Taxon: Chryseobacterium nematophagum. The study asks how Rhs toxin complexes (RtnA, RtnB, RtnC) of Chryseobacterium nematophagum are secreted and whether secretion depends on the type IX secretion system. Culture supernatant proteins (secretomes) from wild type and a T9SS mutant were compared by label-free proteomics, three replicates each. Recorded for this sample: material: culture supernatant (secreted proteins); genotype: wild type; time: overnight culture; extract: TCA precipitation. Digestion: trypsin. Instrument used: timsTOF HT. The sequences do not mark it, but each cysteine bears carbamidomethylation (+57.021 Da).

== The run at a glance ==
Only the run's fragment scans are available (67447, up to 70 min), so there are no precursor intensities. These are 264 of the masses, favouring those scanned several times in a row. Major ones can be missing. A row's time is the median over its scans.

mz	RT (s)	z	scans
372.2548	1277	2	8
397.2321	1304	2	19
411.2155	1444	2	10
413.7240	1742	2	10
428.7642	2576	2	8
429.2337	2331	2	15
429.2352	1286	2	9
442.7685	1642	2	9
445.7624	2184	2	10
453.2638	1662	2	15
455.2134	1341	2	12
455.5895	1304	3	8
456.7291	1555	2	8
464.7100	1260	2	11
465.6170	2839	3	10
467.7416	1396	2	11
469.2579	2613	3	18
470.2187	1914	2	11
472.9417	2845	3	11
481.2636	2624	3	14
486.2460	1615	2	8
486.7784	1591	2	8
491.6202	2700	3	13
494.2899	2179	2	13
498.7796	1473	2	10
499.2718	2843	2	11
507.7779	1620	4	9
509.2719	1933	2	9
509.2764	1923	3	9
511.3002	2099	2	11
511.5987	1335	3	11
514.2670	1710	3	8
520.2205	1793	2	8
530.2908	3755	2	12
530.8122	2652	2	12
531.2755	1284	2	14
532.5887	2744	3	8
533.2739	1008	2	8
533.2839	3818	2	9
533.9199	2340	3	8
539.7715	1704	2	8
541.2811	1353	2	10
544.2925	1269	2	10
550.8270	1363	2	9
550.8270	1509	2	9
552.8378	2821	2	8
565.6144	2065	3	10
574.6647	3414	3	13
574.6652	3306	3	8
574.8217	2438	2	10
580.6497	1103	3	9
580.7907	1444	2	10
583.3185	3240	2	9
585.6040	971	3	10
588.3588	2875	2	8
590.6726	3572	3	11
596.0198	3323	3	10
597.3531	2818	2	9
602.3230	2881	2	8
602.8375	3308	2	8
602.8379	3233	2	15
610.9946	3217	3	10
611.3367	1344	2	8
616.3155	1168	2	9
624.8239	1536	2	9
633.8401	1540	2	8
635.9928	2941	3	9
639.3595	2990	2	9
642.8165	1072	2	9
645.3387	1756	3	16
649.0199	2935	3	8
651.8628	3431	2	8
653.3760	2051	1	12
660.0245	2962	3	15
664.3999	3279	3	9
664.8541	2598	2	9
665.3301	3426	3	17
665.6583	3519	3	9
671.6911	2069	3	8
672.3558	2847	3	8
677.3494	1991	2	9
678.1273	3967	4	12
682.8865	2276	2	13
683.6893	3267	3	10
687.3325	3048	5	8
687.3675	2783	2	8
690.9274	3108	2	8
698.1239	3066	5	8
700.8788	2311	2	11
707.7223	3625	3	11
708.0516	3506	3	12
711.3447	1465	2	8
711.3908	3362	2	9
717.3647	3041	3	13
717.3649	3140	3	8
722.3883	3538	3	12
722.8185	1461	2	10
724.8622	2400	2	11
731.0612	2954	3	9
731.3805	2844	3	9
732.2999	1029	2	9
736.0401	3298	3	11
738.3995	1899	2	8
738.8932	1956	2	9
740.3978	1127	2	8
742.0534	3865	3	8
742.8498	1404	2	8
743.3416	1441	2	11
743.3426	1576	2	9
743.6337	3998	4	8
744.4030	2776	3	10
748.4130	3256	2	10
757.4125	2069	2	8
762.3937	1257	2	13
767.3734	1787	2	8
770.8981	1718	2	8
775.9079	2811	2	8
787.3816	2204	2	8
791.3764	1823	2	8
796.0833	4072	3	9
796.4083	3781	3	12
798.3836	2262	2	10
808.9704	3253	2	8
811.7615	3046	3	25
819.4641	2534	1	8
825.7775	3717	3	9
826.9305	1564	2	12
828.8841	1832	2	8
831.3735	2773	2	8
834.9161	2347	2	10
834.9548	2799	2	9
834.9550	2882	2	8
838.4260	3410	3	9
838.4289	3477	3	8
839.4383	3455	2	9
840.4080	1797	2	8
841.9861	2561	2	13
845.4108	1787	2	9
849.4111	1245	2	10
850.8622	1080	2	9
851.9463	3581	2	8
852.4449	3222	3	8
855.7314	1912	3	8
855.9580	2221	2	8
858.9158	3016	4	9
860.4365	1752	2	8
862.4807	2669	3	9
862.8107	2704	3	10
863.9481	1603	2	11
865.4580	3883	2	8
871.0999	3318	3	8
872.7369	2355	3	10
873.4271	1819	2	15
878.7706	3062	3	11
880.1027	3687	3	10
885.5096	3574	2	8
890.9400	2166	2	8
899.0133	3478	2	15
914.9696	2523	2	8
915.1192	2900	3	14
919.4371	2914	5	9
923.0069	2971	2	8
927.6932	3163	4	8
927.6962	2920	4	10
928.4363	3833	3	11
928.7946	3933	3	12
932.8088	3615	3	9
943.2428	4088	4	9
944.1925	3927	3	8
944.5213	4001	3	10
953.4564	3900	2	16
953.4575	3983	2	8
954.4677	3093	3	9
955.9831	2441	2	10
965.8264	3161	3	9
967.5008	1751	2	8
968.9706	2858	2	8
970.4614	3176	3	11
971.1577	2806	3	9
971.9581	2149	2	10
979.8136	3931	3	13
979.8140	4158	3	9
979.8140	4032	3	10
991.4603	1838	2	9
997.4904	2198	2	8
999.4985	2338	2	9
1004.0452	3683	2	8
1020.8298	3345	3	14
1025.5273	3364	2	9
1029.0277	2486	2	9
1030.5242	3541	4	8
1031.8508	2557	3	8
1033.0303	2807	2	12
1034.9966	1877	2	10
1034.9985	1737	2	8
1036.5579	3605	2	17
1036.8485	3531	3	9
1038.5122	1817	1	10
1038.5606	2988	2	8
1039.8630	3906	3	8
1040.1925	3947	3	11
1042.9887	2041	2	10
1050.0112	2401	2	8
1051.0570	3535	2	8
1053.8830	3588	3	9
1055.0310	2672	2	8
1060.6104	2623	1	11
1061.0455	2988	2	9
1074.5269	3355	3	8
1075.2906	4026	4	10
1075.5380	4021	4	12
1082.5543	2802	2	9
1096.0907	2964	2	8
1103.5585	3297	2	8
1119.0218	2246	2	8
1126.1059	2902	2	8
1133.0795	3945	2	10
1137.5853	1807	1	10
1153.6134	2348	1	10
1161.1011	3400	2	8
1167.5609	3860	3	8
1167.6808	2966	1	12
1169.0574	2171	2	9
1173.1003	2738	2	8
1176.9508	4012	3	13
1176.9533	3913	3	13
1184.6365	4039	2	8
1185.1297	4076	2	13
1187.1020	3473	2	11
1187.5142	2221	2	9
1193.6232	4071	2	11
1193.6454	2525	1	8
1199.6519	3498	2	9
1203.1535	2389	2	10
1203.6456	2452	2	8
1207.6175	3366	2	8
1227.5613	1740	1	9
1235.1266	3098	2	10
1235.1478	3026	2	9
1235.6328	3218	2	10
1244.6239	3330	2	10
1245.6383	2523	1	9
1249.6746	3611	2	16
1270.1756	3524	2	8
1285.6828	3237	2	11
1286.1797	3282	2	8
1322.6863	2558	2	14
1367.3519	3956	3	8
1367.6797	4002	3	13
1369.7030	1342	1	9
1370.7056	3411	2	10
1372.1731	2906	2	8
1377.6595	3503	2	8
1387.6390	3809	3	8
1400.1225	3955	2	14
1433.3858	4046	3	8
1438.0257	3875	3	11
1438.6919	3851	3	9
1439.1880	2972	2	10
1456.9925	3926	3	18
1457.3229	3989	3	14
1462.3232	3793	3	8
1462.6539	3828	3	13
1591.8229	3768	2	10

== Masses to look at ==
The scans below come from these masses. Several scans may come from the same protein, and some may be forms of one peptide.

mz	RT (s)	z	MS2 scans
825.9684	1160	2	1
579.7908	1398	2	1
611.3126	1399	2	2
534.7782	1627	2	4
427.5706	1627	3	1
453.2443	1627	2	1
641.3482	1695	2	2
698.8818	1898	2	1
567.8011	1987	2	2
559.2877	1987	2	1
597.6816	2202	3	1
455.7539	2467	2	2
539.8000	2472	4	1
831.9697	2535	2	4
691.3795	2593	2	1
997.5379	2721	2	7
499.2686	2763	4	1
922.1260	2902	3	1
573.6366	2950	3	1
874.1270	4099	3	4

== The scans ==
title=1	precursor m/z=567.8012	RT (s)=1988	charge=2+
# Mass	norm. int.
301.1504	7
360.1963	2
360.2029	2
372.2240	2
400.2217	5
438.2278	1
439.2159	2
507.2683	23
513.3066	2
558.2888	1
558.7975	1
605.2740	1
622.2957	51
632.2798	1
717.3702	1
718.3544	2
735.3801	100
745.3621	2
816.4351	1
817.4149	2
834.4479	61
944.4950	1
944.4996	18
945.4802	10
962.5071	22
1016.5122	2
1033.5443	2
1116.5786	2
Top candidate: TAQVLDFQGR - 0.99
From: T9SS C-terminal target domain-containing protein (D1632_14110, A0A3M7L9R1)
Ions assigned: 301.1504 = b3, 360.1963 = y3, 372.2240 = a4, 400.2217 = b4, 507.2683 = y4, 513.3066 = b5, 558.7975 = precursor-H2O(2+), 605.2740 = y5-NH3, 622.2957 = y5, 717.3702 = y6-H2O, 718.3544 = y6-NH3, 735.3801 = y6, 816.4351 = y7-H2O, 817.4149 = y7-NH3, 834.4479 = y7, 944.4950 = y8-H2O, 945.4802 = y8-NH3, 962.5071 = y8, 1016.5122 = y9-NH3, 1033.5443 = y9

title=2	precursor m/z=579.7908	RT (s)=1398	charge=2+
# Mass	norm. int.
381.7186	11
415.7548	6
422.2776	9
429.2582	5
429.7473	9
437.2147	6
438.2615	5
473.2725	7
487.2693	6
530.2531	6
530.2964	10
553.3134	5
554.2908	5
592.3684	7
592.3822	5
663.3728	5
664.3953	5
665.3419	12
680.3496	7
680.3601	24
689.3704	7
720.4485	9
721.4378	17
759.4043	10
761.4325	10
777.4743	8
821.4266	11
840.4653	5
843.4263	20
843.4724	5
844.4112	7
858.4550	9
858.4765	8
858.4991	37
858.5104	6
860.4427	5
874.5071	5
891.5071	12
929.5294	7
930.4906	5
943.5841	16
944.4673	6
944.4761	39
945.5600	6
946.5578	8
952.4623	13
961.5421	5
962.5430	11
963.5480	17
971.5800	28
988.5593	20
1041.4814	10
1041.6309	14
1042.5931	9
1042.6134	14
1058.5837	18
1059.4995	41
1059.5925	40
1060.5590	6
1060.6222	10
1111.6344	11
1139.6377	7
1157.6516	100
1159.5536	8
Top candidate: VDTYEEFKK - 0.99
From: Proline--tRNA ligase (proS, A0A3M7TMM7)
Ions assigned: 422.2776 = y3, 530.2531 = y8(2+), 680.3601 = y5, 843.4263 = y6, 944.4761 = y7, 1041.4814 = y8-H2O, 1059.4995 = y8

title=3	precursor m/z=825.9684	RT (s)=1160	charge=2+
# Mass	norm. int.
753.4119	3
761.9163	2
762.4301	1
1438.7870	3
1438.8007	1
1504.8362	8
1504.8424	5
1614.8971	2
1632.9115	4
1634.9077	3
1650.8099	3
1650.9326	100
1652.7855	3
Top candidate: VIYTEQRPFKNKK - 0.60
From: T9SS C-terminal target domain-containing protein (D1632_14110, A0A3M7L9R1), if the peptide is right
Ions assigned: 1438.7870 = y11, 1504.8362 = b12, 1650.9326 = precursor

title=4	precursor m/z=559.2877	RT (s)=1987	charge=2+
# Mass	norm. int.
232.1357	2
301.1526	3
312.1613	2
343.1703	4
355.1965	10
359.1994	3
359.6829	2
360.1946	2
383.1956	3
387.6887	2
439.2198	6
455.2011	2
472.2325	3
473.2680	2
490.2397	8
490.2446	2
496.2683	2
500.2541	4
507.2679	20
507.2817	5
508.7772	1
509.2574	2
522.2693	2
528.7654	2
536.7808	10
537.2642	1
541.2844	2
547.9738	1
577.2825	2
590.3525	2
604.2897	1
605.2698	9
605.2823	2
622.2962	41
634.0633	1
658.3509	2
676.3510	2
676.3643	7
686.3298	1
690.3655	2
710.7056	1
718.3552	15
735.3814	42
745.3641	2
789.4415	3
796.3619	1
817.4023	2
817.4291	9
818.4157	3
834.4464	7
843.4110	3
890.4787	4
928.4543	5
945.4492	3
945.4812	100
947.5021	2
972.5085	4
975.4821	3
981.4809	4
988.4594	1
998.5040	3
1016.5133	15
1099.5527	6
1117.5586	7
Compared with scan 1, this peptide measures about 17.03 Da lighter. Recurring here: that scan's y3, y4, y5, y6 and y7. Shifted by that mass: that scan's b4 to 383.1956, b5 to 496.2683, y8 to 945.4812, y9 to 1016.5133.
Top candidate: TAQ[Ammonia-loss]VLDFQGR - 0.70
From: T9SS C-terminal target domain-containing protein (D1632_14110, A0A3M7L9R1), if the peptide is right
Ions assigned: 343.1703 = y3-NH3, 355.1965 = a4, 359.6829 = y6-NH3(2+), 360.1946 = y3, 383.1956 = b4, 439.2198 = int. Q[Ammonia-loss]VLD, 490.2397 = y4-NH3, 496.2683 = b5, 500.2541 = y9-NH3(2+), 507.2679 = y4, 604.2897 = y5-H2O, 605.2698 = y5-NH3, 622.2962 = y5, 718.3552 = y6-NH3, 735.3814 = y6, 817.4291 = y7-NH3, 834.4464 = y7, 928.4543 = y8-NH3, 945.4812 = y8, 998.5040 = y9-H2O, 1016.5133 = y9, 1117.5586 = precursor

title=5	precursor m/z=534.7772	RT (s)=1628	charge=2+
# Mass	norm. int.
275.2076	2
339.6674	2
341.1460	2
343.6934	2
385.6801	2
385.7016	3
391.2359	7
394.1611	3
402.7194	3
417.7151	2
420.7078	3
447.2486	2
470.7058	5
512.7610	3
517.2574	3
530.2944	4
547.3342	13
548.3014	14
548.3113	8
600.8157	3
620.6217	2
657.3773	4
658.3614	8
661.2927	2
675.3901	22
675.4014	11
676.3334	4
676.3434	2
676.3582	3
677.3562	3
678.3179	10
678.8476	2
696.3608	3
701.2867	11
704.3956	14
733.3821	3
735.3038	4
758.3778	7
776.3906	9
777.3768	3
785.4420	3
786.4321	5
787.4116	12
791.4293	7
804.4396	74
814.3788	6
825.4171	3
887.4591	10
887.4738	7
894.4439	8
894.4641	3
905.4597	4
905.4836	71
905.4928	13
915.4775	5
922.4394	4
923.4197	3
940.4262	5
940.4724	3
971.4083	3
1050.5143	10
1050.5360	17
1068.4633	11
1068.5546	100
Top candidate: YTEQRPFK - 0.99
From: T9SS C-terminal target domain-containing protein (D1632_14110, A0A3M7L9R1)
Ions assigned: 339.6674 = b5(2+), 391.2359 = y3, 394.1611 = b3, 402.7194 = y6(2+), 547.3342 = y4, 658.3614 = y5-NH3, 661.2927 = b5-NH3, 675.3901 = y5, 678.3179 = b5, 786.4321 = y6-H2O, 787.4116 = y6-NH3, 804.4396 = y6, 887.4738 = y7-H2O, 894.4439 = a7, 905.4836 = y7, 922.4394 = b7

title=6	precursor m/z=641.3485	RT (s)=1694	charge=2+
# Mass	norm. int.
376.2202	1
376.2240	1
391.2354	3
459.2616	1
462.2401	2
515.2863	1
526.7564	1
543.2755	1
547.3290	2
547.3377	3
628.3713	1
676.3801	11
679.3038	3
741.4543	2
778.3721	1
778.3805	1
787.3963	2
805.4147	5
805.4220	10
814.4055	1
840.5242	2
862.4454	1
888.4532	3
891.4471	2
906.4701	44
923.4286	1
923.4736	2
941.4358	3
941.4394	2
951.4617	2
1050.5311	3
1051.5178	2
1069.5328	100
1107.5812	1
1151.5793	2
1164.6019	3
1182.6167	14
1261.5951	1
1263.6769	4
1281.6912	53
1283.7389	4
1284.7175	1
Top candidate: VIYTEQ[Deamidated]RPFK - 0.98
From: T9SS C-terminal target domain-containing protein (D1632_14110, A0A3M7L9R1)
Ions assigned: 376.2240 = b3, 391.2354 = y3, 459.2616 = b4-H2O, 526.7564 = y8-NH3(2+), 547.3377 = y4, 676.3801 = y5, 805.4220 = y6, 888.4532 = y7-H2O, 906.4701 = y7, 1051.5178 = y8-H2O, 1069.5328 = y8, 1164.6019 = y9-H2O, 1182.6167 = y9, 1281.6912 = precursor

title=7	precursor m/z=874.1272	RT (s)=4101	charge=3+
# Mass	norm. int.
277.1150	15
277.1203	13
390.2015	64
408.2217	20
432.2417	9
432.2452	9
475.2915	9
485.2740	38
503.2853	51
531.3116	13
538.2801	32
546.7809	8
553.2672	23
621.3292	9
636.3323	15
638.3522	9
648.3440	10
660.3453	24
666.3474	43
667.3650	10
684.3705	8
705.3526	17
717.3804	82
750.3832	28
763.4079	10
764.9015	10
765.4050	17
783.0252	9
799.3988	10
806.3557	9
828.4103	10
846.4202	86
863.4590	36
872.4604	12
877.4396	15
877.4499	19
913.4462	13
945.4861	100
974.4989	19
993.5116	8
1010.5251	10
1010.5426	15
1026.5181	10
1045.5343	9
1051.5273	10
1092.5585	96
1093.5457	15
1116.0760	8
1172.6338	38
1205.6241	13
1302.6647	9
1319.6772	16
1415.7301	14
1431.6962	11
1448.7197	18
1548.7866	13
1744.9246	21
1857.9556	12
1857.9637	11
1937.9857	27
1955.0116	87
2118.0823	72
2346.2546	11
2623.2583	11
Top candidate: EFIIYPNPVVENLFVEGEVGEVK - 0.99
From: T9SS C-terminal target domain-containing protein (D1632_14110, A0A3M7L9R1)
Ions assigned: 277.1203 = b2, 390.2015 = b3, 408.2217 = int. PNPV, 432.2452 = y4, 475.2915 = a4, 485.2740 = b4-H2O, 503.2853 = b4, 531.3116 = y5, 546.7809 = y10(2+), 636.3323 = int. PNPVVE, 638.3522 = a5, 648.3440 = b5-H2O, 660.3453 = y6, 666.3474 = b5, 717.3804 = y7, 763.4079 = b6, 765.4050 = y14-H2O(2+), 828.4103 = y8-H2O, 846.4202 = y8, 863.4590 = y16-H2O(2+), 872.4604 = y16(2+), 877.4499 = b7, 945.4861 = y9, 974.4989 = b8, 1092.5585 = y10, 1116.0760 = y20(2+), 1172.6338 = b10, 1205.6241 = y11, 1302.6647 = y12-NH3, 1319.6772 = y12, 1415.7301 = b12, 1431.6962 = y13-NH3, 1448.7197 = y13, 1857.9556 = y17, 1937.9857 = y18-NH3, 1955.0116 = y18, 2118.0823 = y19

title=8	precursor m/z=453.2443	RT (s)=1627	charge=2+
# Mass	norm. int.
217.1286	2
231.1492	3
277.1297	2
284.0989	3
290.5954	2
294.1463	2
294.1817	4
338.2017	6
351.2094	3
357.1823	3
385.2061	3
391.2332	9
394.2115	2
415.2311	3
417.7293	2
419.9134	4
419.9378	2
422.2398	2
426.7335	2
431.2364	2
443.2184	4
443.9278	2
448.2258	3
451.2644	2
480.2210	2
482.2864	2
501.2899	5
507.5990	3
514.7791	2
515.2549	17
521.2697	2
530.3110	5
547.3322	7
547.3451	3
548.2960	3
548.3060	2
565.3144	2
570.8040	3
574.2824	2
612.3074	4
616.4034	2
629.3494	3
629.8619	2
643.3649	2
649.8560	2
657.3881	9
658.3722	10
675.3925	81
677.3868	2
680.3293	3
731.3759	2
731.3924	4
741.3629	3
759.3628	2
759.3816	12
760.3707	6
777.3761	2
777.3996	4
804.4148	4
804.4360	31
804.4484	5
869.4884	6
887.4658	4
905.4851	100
Against scan 5, the neutral mass is about 163.07 Da lighter. The peaks in common include scan 5's y3, y4, y5 and y6. Moved by the same mass: that scan's b5 to 515.2549 (b4 here), b7 to 759.3816 (b6 here).
Top candidate: TEQRPFK - 0.99
From: T9SS C-terminal target domain-containing protein (D1632_14110, A0A3M7L9R1)
Ions assigned: 294.1817 = y2, 338.2017 = y5(2+), 391.2332 = y3, 394.2115 = y6-NH3(2+), 515.2549 = b4, 530.3110 = y4-NH3, 547.3322 = y4, 612.3074 = b5, 658.3722 = y5-NH3, 675.3925 = y5, 741.3629 = b6-H2O, 759.3816 = b6, 804.4360 = y6, 905.4851 = precursor

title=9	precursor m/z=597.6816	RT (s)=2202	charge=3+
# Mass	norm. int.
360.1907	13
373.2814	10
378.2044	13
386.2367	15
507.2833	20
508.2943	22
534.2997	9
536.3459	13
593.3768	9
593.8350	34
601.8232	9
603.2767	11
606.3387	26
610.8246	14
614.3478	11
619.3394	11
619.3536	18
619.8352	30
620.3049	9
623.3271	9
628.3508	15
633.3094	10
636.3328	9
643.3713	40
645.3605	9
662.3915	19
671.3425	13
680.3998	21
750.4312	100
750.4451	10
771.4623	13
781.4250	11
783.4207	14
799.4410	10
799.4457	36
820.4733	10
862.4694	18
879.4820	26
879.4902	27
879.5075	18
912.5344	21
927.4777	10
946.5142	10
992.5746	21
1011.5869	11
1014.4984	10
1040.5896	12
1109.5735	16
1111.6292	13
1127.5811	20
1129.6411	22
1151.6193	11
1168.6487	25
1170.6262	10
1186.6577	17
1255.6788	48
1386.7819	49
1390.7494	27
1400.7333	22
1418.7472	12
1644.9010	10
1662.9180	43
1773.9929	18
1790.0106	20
Top candidate: KYITVGHLQAGSYLLK - 0.99
From: T9SS C-terminal target domain-containing protein (D1632_14110, A0A3M7L9R1)
Ions assigned: 360.1907 = int. YIT-H2O, 373.2814 = y3, 378.2044 = int. YIT, 536.3459 = y4, 593.8350 = y11(2+), 619.3394 = b12-H2O(2+), 619.8352 = b12-NH3(2+), 628.3508 = b12(2+), 643.3713 = y12(2+), 645.3605 = b6-NH3, 662.3915 = b6, 680.3998 = y6, 750.4312 = y14(2+), 781.4250 = b7-H2O, 799.4457 = b7, 862.4694 = y8-NH3, 879.4902 = y8, 912.5344 = b8, 992.5746 = y9, 1040.5896 = b9, 1111.6292 = b10, 1129.6411 = y10, 1151.6193 = b11-NH3, 1168.6487 = b11, 1186.6577 = y11, 1255.6788 = b12, 1386.7819 = y13, 1390.7494 = a13, 1400.7333 = b13-H2O, 1418.7472 = b13, 1644.9010 = b15, 1662.9180 = y15

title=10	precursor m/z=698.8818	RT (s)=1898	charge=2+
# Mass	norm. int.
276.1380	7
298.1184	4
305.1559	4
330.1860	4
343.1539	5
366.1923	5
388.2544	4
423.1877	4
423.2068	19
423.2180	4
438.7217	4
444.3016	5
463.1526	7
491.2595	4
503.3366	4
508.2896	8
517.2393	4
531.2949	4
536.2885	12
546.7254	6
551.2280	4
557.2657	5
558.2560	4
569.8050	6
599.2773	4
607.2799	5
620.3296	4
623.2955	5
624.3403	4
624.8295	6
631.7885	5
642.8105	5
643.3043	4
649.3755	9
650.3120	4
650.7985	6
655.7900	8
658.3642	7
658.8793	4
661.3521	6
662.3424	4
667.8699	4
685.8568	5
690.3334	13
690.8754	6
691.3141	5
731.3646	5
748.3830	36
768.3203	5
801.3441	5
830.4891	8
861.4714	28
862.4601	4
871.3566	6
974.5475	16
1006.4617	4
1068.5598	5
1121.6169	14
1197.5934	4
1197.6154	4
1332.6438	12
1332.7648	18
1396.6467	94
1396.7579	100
Top candidate: M[Oxidation]KFIISSGELQK - 0.99
From: Beta sliding clamp (dnaN, A0A3M7TGK3)
Ions assigned: 276.1380 = b2, 388.2544 = y3, 423.2068 = b3, 536.2885 = b4, 649.3755 = b5, 661.3521 = y6, 731.3646 = y7-NH3, 748.3830 = y7, 861.4714 = y8, 862.4601 = b8-H2O, 974.5475 = y9, 1121.6169 = y10, 1396.7579 = precursor

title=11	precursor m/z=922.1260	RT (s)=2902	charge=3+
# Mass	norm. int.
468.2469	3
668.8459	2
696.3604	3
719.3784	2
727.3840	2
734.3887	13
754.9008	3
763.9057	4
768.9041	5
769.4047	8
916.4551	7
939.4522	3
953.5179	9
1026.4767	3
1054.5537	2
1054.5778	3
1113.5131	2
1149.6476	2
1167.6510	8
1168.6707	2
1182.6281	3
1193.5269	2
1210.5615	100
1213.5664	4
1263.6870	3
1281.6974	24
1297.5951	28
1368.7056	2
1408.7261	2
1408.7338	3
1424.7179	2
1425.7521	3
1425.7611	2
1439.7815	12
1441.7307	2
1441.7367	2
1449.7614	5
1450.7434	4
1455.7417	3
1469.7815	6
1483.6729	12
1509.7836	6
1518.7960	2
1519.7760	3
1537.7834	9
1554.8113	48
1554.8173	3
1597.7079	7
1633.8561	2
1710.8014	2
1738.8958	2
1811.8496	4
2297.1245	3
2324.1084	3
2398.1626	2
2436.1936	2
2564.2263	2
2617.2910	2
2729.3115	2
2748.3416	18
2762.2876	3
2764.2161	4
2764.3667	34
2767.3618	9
Top candidate: VTQIGAHFVTLNWSPSSNEDITGYK - 0.99
From: T9SS C-terminal target domain-containing protein (D1632_14110, A0A3M7L9R1)
Ions assigned: 468.2469 = y4, 696.3604 = y6, 734.3887 = b13(2+), 768.9041 = b14-H2O(2+), 769.4047 = b14-H2O(2+) 13C, 916.4551 = precursor-NH3(3+), 939.4522 = y8, 953.5179 = b9, 1026.4767 = y9, 1054.5778 = b10, 1113.5131 = y10, 1149.6476 = b11-H2O, 1167.6510 = b11, 1193.5269 = y11-NH3, 1210.5615 = y11, 1263.6870 = b12-H2O, 1281.6974 = b12, 1297.5951 = y12, 1449.7614 = b13-H2O, 1450.7434 = b13-NH3, 1483.6729 = y13, 1537.7834 = b14-NH3, 1554.8113 = b14, 1597.7079 = y14, 1633.8561 = b15-H2O, 1710.8014 = y15, 1738.8958 = b16, 1811.8496 = y16, 2297.1245 = b21, 2398.1626 = b22, 2436.1936 = y22, 2564.2263 = y23, 2764.3667 = precursor

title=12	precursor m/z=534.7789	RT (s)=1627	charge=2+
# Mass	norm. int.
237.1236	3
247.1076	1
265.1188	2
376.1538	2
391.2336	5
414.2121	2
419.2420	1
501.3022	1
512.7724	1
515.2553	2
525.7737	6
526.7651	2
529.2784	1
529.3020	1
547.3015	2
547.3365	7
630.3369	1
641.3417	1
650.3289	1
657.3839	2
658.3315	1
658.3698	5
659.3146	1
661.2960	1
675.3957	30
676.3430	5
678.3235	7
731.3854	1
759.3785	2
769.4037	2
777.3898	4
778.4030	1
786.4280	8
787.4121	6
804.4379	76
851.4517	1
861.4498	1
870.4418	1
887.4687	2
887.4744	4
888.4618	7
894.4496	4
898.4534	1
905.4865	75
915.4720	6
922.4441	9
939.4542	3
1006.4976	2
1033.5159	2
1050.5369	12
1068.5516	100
The same precursor as scan 5 and at about the same time. The peaks in common include scan 5's b5, b7, y3, y4, y5, y6 and y7.
Top candidate: YTEQRPFK - 0.99
From: T9SS C-terminal target domain-containing protein (D1632_14110, A0A3M7L9R1)
Ions assigned: 237.1236 = a2, 247.1076 = b2-H2O, 265.1188 = b2, 376.1538 = b3-H2O, 391.2336 = y3, 414.2121 = int. EQR, 515.2553 = int. TEQR, 525.7737 = precursor-H2O(2+), 547.3365 = y4, 650.3289 = a5, 658.3698 = y5-NH3, 661.2960 = b5-NH3, 675.3957 = y5, 678.3235 = b5, 786.4280 = y6-H2O, 787.4121 = y6-NH3, 804.4379 = y6, 887.4744 = y7-H2O, 888.4618 = y7-NH3, 894.4496 = a7, 905.4865 = y7, 922.4441 = b7, 1068.5516 = precursor

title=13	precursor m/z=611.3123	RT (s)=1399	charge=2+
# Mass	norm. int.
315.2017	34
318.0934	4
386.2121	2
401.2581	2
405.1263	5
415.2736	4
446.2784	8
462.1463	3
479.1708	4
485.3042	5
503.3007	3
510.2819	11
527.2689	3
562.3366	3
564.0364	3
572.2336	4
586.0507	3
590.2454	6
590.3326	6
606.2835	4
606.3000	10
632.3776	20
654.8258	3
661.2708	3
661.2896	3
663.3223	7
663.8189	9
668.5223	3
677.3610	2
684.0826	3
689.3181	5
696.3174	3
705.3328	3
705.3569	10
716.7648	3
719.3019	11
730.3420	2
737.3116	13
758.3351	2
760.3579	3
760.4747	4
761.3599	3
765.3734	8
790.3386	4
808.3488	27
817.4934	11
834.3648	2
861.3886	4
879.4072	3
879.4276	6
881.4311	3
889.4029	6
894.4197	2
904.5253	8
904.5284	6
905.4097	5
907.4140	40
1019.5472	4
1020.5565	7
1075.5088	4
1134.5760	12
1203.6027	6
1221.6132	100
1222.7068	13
Top candidate: SDDSGKFAVPAK - 0.99
From: Beta sliding clamp (dnaN, A0A3M7TGK3)
Ions assigned: 315.2017 = y3, 318.0934 = b3, 405.1263 = b4, 446.2784 = int. KFAV, 462.1463 = b5, 485.3042 = y5, 510.2819 = y10(2+), 572.2336 = b6-H2O, 590.2454 = b6, 632.3776 = y6, 719.3019 = b7-H2O, 737.3116 = b7, 760.4747 = y7, 790.3386 = b8-H2O, 808.3488 = b8, 817.4934 = y8, 879.4276 = a9, 889.4029 = b9-H2O, 904.5253 = y9, 907.4140 = b9, 1019.5472 = y10, 1075.5088 = b11, 1134.5760 = y11, 1221.6132 = precursor

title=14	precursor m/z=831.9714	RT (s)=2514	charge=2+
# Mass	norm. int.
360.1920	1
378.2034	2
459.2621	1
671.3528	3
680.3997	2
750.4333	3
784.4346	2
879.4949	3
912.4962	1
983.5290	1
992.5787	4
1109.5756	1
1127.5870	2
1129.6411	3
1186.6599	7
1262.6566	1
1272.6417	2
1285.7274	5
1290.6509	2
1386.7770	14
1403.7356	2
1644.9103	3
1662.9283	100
Relative to scan 9, this peptide measures about 128.09 Da lighter. The peaks in common include that scan's y6, y8, y9, y10, y11, y13 and y14(2+). Shifted by that mass: scan 9's b7 to 671.3528 (b6 here), b8 to 784.4346 (b7 here), b9 to 912.4962 (b8 here), b10 to 983.5290 (b9 here), b12 to 1127.5870 (b11 here).
Top candidate: YITVGHLQAGSYLLK - 0.99
From: T9SS C-terminal target domain-containing protein (D1632_14110, A0A3M7L9R1)
Ions assigned: 360.1920 = b3-H2O, 378.2034 = b3, 459.2621 = b4-H2O, 671.3528 = b6, 680.3997 = y6, 750.4333 = y14(2+), 784.4346 = b7, 879.4949 = y8, 912.4962 = b8, 983.5290 = b9, 992.5787 = y9, 1109.5756 = b11-H2O, 1127.5870 = b11, 1129.6411 = y10, 1186.6599 = y11, 1262.6566 = a12, 1272.6417 = b12-H2O, 1285.7274 = y12, 1290.6509 = b12, 1386.7770 = y13, 1403.7356 = b13, 1662.9283 = precursor

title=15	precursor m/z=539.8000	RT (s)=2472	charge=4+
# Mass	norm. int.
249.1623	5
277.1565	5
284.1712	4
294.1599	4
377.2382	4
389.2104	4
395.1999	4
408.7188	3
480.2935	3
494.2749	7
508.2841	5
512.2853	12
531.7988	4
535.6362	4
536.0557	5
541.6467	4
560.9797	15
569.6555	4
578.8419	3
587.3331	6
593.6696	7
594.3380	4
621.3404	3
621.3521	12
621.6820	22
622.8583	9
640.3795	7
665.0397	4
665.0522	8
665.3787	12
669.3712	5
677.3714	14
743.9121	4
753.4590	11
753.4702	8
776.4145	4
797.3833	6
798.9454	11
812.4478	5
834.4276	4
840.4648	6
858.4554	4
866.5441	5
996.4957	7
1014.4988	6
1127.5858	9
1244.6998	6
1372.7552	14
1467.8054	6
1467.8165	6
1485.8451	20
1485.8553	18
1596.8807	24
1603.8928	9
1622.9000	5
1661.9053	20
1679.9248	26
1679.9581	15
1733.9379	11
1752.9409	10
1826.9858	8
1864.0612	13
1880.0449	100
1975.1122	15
Compared with scan 14, this peptide measures about 493.24 Da heavier. Shared peaks include scan 14's b11. Moved by the same mass: that scan's y8 to 1372.7552 (y12 here), y9 to 1485.8451 (y13 here), y10 to 1622.9000 (y14 here), y11 to 1679.9248 (y15 here), y13 to 1880.0449 (y17 here).
Top candidate: YITVGHLQAGSYLLKIDHK - 0.99
From: T9SS C-terminal target domain-containing protein (D1632_14110, A0A3M7L9R1)
Ions assigned: 249.1623 = a2, 277.1565 = b2, 284.1712 = y2, 377.2382 = y6(2+), 494.2749 = y4-H2O, 512.2853 = y4, 541.6467 = y14(3+), 587.3331 = y10(2+), 593.6696 = y16(3+), 622.8583 = y11(2+), 640.3795 = y5, 665.0397 = y18(3+), 753.4590 = y6, 840.4648 = y15(2+), 866.5441 = y7, 1127.5858 = b11, 1244.6998 = y11, 1372.7552 = y12, 1467.8165 = y13-H2O, 1485.8451 = y13, 1622.9000 = y14, 1661.9053 = y15-H2O, 1679.9248 = y15, 1880.0449 = y17, 1975.1122 = y18-H2O

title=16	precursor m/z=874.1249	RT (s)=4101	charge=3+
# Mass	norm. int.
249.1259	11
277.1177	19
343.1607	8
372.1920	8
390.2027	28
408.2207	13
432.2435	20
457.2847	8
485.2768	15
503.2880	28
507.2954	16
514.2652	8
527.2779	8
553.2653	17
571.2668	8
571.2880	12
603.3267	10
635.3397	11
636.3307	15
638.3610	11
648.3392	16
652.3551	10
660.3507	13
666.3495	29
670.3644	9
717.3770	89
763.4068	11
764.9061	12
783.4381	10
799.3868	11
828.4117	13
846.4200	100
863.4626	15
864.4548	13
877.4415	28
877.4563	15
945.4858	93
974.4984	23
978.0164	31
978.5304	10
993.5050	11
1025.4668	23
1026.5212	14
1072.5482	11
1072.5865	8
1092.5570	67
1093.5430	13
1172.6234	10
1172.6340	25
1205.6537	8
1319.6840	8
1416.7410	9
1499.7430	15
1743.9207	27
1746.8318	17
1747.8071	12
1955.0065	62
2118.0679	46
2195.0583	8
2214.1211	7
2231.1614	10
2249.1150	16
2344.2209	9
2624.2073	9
The same precursor as scan 7 and at about the same time. The peaks in common include that scan's y6, y7, y8, y9, y10, y12, y18 and y19.
Top candidate: EFIIYPNPVVENLFVEGEVGEVK - 0.99
From: T9SS C-terminal target domain-containing protein (D1632_14110, A0A3M7L9R1)
Ions assigned: 249.1259 = a2, 277.1177 = b2, 343.1607 = int. VEN, 372.1920 = b3-H2O, 390.2027 = b3, 408.2207 = int. PNPV, 432.2435 = y4, 485.2768 = b4-H2O, 503.2880 = b4, 507.2954 = int. PNPVV, 603.3267 = y11(2+), 636.3307 = int. PNPVVE, 648.3392 = b5-H2O, 660.3507 = y6, 666.3495 = b5, 717.3770 = y7, 763.4068 = b6, 828.4117 = y8-H2O, 846.4200 = y8, 863.4626 = y16-H2O(2+), 877.4415 = b7, 945.4858 = y9, 974.4984 = b8, 978.0164 = y18(2+), 1092.5570 = y10, 1172.6234 = y21(2+), 1172.6340 = b10, 1205.6537 = y11, 1319.6840 = y12, 1743.9207 = y16, 1955.0065 = y18, 2118.0679 = y19, 2214.1211 = y20-NH3, 2231.1614 = y20, 2344.2209 = y21

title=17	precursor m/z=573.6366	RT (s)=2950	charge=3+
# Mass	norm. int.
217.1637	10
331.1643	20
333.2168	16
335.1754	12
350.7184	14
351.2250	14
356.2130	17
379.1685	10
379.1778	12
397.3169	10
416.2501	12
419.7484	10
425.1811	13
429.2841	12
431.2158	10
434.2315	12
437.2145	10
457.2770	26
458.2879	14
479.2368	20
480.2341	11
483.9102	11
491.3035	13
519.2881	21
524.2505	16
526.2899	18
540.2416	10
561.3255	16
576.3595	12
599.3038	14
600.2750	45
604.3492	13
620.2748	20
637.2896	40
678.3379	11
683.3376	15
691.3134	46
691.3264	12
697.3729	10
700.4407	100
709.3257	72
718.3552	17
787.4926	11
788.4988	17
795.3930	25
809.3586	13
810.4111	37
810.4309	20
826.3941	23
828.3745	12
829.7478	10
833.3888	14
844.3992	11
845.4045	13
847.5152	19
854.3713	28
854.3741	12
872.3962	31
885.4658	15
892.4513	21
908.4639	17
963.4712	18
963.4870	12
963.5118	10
Top candidate: ETGHVNAYFPLFVPK - 0.90
From: Proline--tRNA ligase (proS, A0A3M7TMM7)
Ions assigned: 425.1811 = b4, 524.2505 = b5, 691.3264 = b7-H2O, 700.4407 = y6, 709.3257 = b7, 844.3992 = a8, 847.5152 = y7, 872.3962 = b8

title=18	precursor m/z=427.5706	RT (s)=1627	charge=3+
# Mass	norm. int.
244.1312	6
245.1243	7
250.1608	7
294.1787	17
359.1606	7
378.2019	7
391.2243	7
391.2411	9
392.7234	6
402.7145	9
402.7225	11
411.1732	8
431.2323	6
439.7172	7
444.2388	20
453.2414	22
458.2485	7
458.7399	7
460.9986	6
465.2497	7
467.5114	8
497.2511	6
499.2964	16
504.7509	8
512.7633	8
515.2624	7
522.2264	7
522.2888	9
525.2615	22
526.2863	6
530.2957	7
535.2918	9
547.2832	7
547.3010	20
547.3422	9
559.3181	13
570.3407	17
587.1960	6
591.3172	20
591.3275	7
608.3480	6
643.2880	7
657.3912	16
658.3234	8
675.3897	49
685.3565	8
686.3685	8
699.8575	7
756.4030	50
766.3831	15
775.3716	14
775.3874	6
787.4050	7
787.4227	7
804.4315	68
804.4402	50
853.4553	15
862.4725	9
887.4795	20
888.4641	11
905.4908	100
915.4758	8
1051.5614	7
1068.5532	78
Compared with scan 6, the neutral mass is about 0.99 Da lighter. Shared peaks include scan 6's y3 and y4. Shifted by that mass: that scan's y5 to 675.3897, y6 to 804.4402, y7 to 905.4908, y8 to 1068.5532.
Top candidate: VIYTEQRPFK - 0.99
From: T9SS C-terminal target domain-containing protein (D1632_14110, A0A3M7L9R1)
Ions assigned: 294.1787 = y2, 378.2019 = int. IYT, 391.2411 = y3, 402.7225 = y6(2+), 444.2388 = y7-H2O(2+), 453.2414 = y7(2+), 515.2624 = int. TEQR, 547.3422 = y4, 591.3172 = y9(2+), 675.3897 = y5, 787.4050 = y6-NH3, 804.4402 = y6, 887.4795 = y7-H2O, 888.4641 = y7-NH3, 905.4908 = y7, 1068.5532 = y8

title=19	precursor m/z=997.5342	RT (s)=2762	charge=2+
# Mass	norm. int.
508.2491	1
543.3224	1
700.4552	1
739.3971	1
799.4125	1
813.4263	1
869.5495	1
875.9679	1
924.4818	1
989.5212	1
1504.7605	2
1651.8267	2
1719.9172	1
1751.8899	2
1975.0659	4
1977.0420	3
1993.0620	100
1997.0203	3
Top candidate: FKETGHVNAYFPLFVPK - 0.90
From: Proline--tRNA ligase (proS, A0A3M7TMM7)
Ions assigned: 799.4125 = b7, 924.4818 = b16(2+), 1504.7605 = b13, 1651.8267 = b14

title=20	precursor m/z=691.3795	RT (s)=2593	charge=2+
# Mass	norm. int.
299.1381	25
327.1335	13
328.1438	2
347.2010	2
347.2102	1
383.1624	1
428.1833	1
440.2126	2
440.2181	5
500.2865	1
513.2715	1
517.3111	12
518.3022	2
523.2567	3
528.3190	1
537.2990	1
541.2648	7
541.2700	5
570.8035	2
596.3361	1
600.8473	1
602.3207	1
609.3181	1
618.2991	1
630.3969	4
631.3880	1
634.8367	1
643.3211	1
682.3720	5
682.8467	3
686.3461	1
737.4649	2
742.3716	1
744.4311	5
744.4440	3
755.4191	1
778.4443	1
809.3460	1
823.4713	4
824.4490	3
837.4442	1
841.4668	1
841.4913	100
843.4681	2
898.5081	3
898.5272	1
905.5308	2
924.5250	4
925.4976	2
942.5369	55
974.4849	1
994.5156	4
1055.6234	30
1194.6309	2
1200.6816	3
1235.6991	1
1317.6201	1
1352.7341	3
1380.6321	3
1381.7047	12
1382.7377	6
Top candidate: YYTIALYYALK - 0.90
From: Peptidase M14 (D1632_11785, A0A3M7L9T9)
Ions assigned: 299.1381 = a2, 327.1335 = b2, 428.1833 = b3, 440.2181 = int. LYY, 513.2715 = a4, 523.2567 = b4-H2O, 528.3190 = y9(2+), 541.2648 = b4, 600.8473 = y10-H2O(2+), 682.3720 = precursor-H2O(2+), 824.4490 = y7-NH3, 841.4913 = y7, 1055.6234 = y9, 1200.6816 = y10-H2O

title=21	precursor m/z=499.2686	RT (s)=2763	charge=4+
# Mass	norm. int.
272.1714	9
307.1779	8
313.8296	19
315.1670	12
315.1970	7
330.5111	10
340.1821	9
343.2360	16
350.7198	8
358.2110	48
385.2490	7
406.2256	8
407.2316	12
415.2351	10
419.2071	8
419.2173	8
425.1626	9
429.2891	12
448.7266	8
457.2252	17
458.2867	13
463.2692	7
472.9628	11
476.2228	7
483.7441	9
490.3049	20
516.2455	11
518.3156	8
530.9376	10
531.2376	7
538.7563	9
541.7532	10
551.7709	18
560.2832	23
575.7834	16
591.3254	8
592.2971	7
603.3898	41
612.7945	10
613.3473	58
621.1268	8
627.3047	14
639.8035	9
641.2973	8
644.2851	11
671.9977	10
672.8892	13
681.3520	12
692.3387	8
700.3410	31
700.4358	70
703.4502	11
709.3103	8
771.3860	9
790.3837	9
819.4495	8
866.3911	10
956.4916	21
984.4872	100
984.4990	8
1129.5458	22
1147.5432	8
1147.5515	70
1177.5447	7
Against scan 17, this peptide measures about 275.16 Da heavier. Shared peaks include that scan's y6. Shifted by that mass: scan 17's b4 to 700.3410 (b6 here), b7 to 984.4872 (b9 here), b8 to 1147.5515 (b10 here).
Top candidate: FKETGHVNAYFPLFVPK - 0.99
From: Proline--tRNA ligase (proS, A0A3M7TMM7)
Ions assigned: 343.2360 = y3, 350.7198 = y6(2+), 358.2110 = int. FPL, 457.2252 = b8(2+), 483.7441 = b9-H2O(2+), 490.3049 = y4, 603.3898 = y5, 700.3410 = b6, 700.4358 = y6, 956.4916 = a9, 984.4872 = b9, 1129.5458 = b10-H2O, 1147.5515 = b10

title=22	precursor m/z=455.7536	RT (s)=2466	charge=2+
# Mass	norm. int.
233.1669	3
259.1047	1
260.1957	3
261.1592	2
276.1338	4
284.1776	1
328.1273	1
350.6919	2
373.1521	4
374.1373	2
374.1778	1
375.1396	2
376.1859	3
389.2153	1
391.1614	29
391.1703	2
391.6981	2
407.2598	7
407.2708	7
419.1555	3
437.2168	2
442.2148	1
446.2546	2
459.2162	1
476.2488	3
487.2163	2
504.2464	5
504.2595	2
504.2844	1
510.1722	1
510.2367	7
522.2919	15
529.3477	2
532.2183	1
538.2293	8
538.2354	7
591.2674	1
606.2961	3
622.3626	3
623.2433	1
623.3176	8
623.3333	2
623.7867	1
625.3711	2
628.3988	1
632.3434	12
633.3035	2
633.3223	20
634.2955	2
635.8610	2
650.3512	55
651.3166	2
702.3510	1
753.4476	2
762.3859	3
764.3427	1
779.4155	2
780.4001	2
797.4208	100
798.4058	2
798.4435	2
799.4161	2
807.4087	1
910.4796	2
Top candidate: IFQDFIK - 0.95
From: Beta sliding clamp (dnaN, A0A3M7TGK3)
Ions assigned: 233.1669 = a2, 260.1957 = y2, 261.1592 = b2, 276.1338 = int. FQ, 376.1859 = int. DFI, 389.2153 = b3, 391.1614 = int. FQD, 407.2598 = y3, 476.2488 = a4, 487.2163 = b4-NH3, 504.2464 = b4, 504.2844 = y4-H2O, 522.2919 = y4, 538.2293 = int. FQDF, 623.3176 = a5, 632.3434 = y5-H2O, 633.3035 = b5-H2O, 633.3223 = y5-NH3, 634.2955 = b5-NH3, 650.3512 = y5, 651.3166 = b5, 779.4155 = y6-H2O, 780.4001 = y6-NH3, 797.4208 = y6

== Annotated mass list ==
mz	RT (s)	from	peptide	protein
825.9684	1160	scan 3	VIYTEQRPFKNKK (uncertain)	T9SS C-terminal target domain-containing protein (A0A3M7L9R1), if the peptide is right
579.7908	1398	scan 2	VDTYEEFKK	proS
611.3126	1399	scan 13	SDDSGKFAVPAK	dnaN
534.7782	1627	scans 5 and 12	YTEQRPFK	T9SS C-terminal target domain-containing protein (A0A3M7L9R1)
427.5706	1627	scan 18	VIYTEQRPFK	T9SS C-terminal target domain-containing protein (A0A3M7L9R1)
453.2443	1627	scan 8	TEQRPFK	T9SS C-terminal target domain-containing protein (A0A3M7L9R1)
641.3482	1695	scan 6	VIYTEQ[Deamidated]RPFK	T9SS C-terminal target domain-containing protein (A0A3M7L9R1)
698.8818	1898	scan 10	M[Oxidation]KFIISSGELQK	dnaN
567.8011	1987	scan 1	TAQVLDFQGR	T9SS C-terminal target domain-containing protein (A0A3M7L9R1)
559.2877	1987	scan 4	TAQ[Ammonia-loss]VLDFQGR (uncertain)	T9SS C-terminal target domain-containing protein (A0A3M7L9R1), if the peptide is right
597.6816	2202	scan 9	KYITVGHLQAGSYLLK	T9SS C-terminal target domain-containing protein (A0A3M7L9R1)
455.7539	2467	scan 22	IFQDFIK	dnaN
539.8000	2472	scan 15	YITVGHLQAGSYLLKIDHK	T9SS C-terminal target domain-containing protein (A0A3M7L9R1)
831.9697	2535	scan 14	YITVGHLQAGSYLLK	T9SS C-terminal target domain-containing protein (A0A3M7L9R1)
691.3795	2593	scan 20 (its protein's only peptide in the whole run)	YYTIALYYALK	Peptidase M14 (A0A3M7L9T9) (rests on one peptide)
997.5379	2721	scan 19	FKETGHVNAYFPLFVPK	proS
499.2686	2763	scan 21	FKETGHVNAYFPLFVPK	proS
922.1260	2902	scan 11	VTQIGAHFVTLNWSPSSNEDITGYK	T9SS C-terminal target domain-containing protein (A0A3M7L9R1)
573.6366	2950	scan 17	ETGHVNAYFPLFVPK	proS
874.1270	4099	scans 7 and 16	EFIIYPNPVVENLFVEGEVGEVK	T9SS C-terminal target domain-containing protein (A0A3M7L9R1)

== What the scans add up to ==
- Scans 1, 5, 6, 7, 8, 9, 11, 12, 14, 15, 16 and 18: 9 peptides of T9SS C-terminal target domain-containing protein (D1632_14110, A0A3M7L9R1). These scans cover residues 302-326, 553-595 and 598-617 of its 624 residues. Scans 3 and 4 may belong here too.
- Scans 2, 17, 19 and 21: 3 peptides of Proline--tRNA ligase (proS, A0A3M7TMM7). These scans cover residues 55-71 and 421-429 of its 491 residues.
- Scans 10, 13 and 22: 3 peptides of Beta sliding clamp (dnaN, A0A3M7TGK3). These scans cover residues 1-12 and 61-79 of its 376 residues.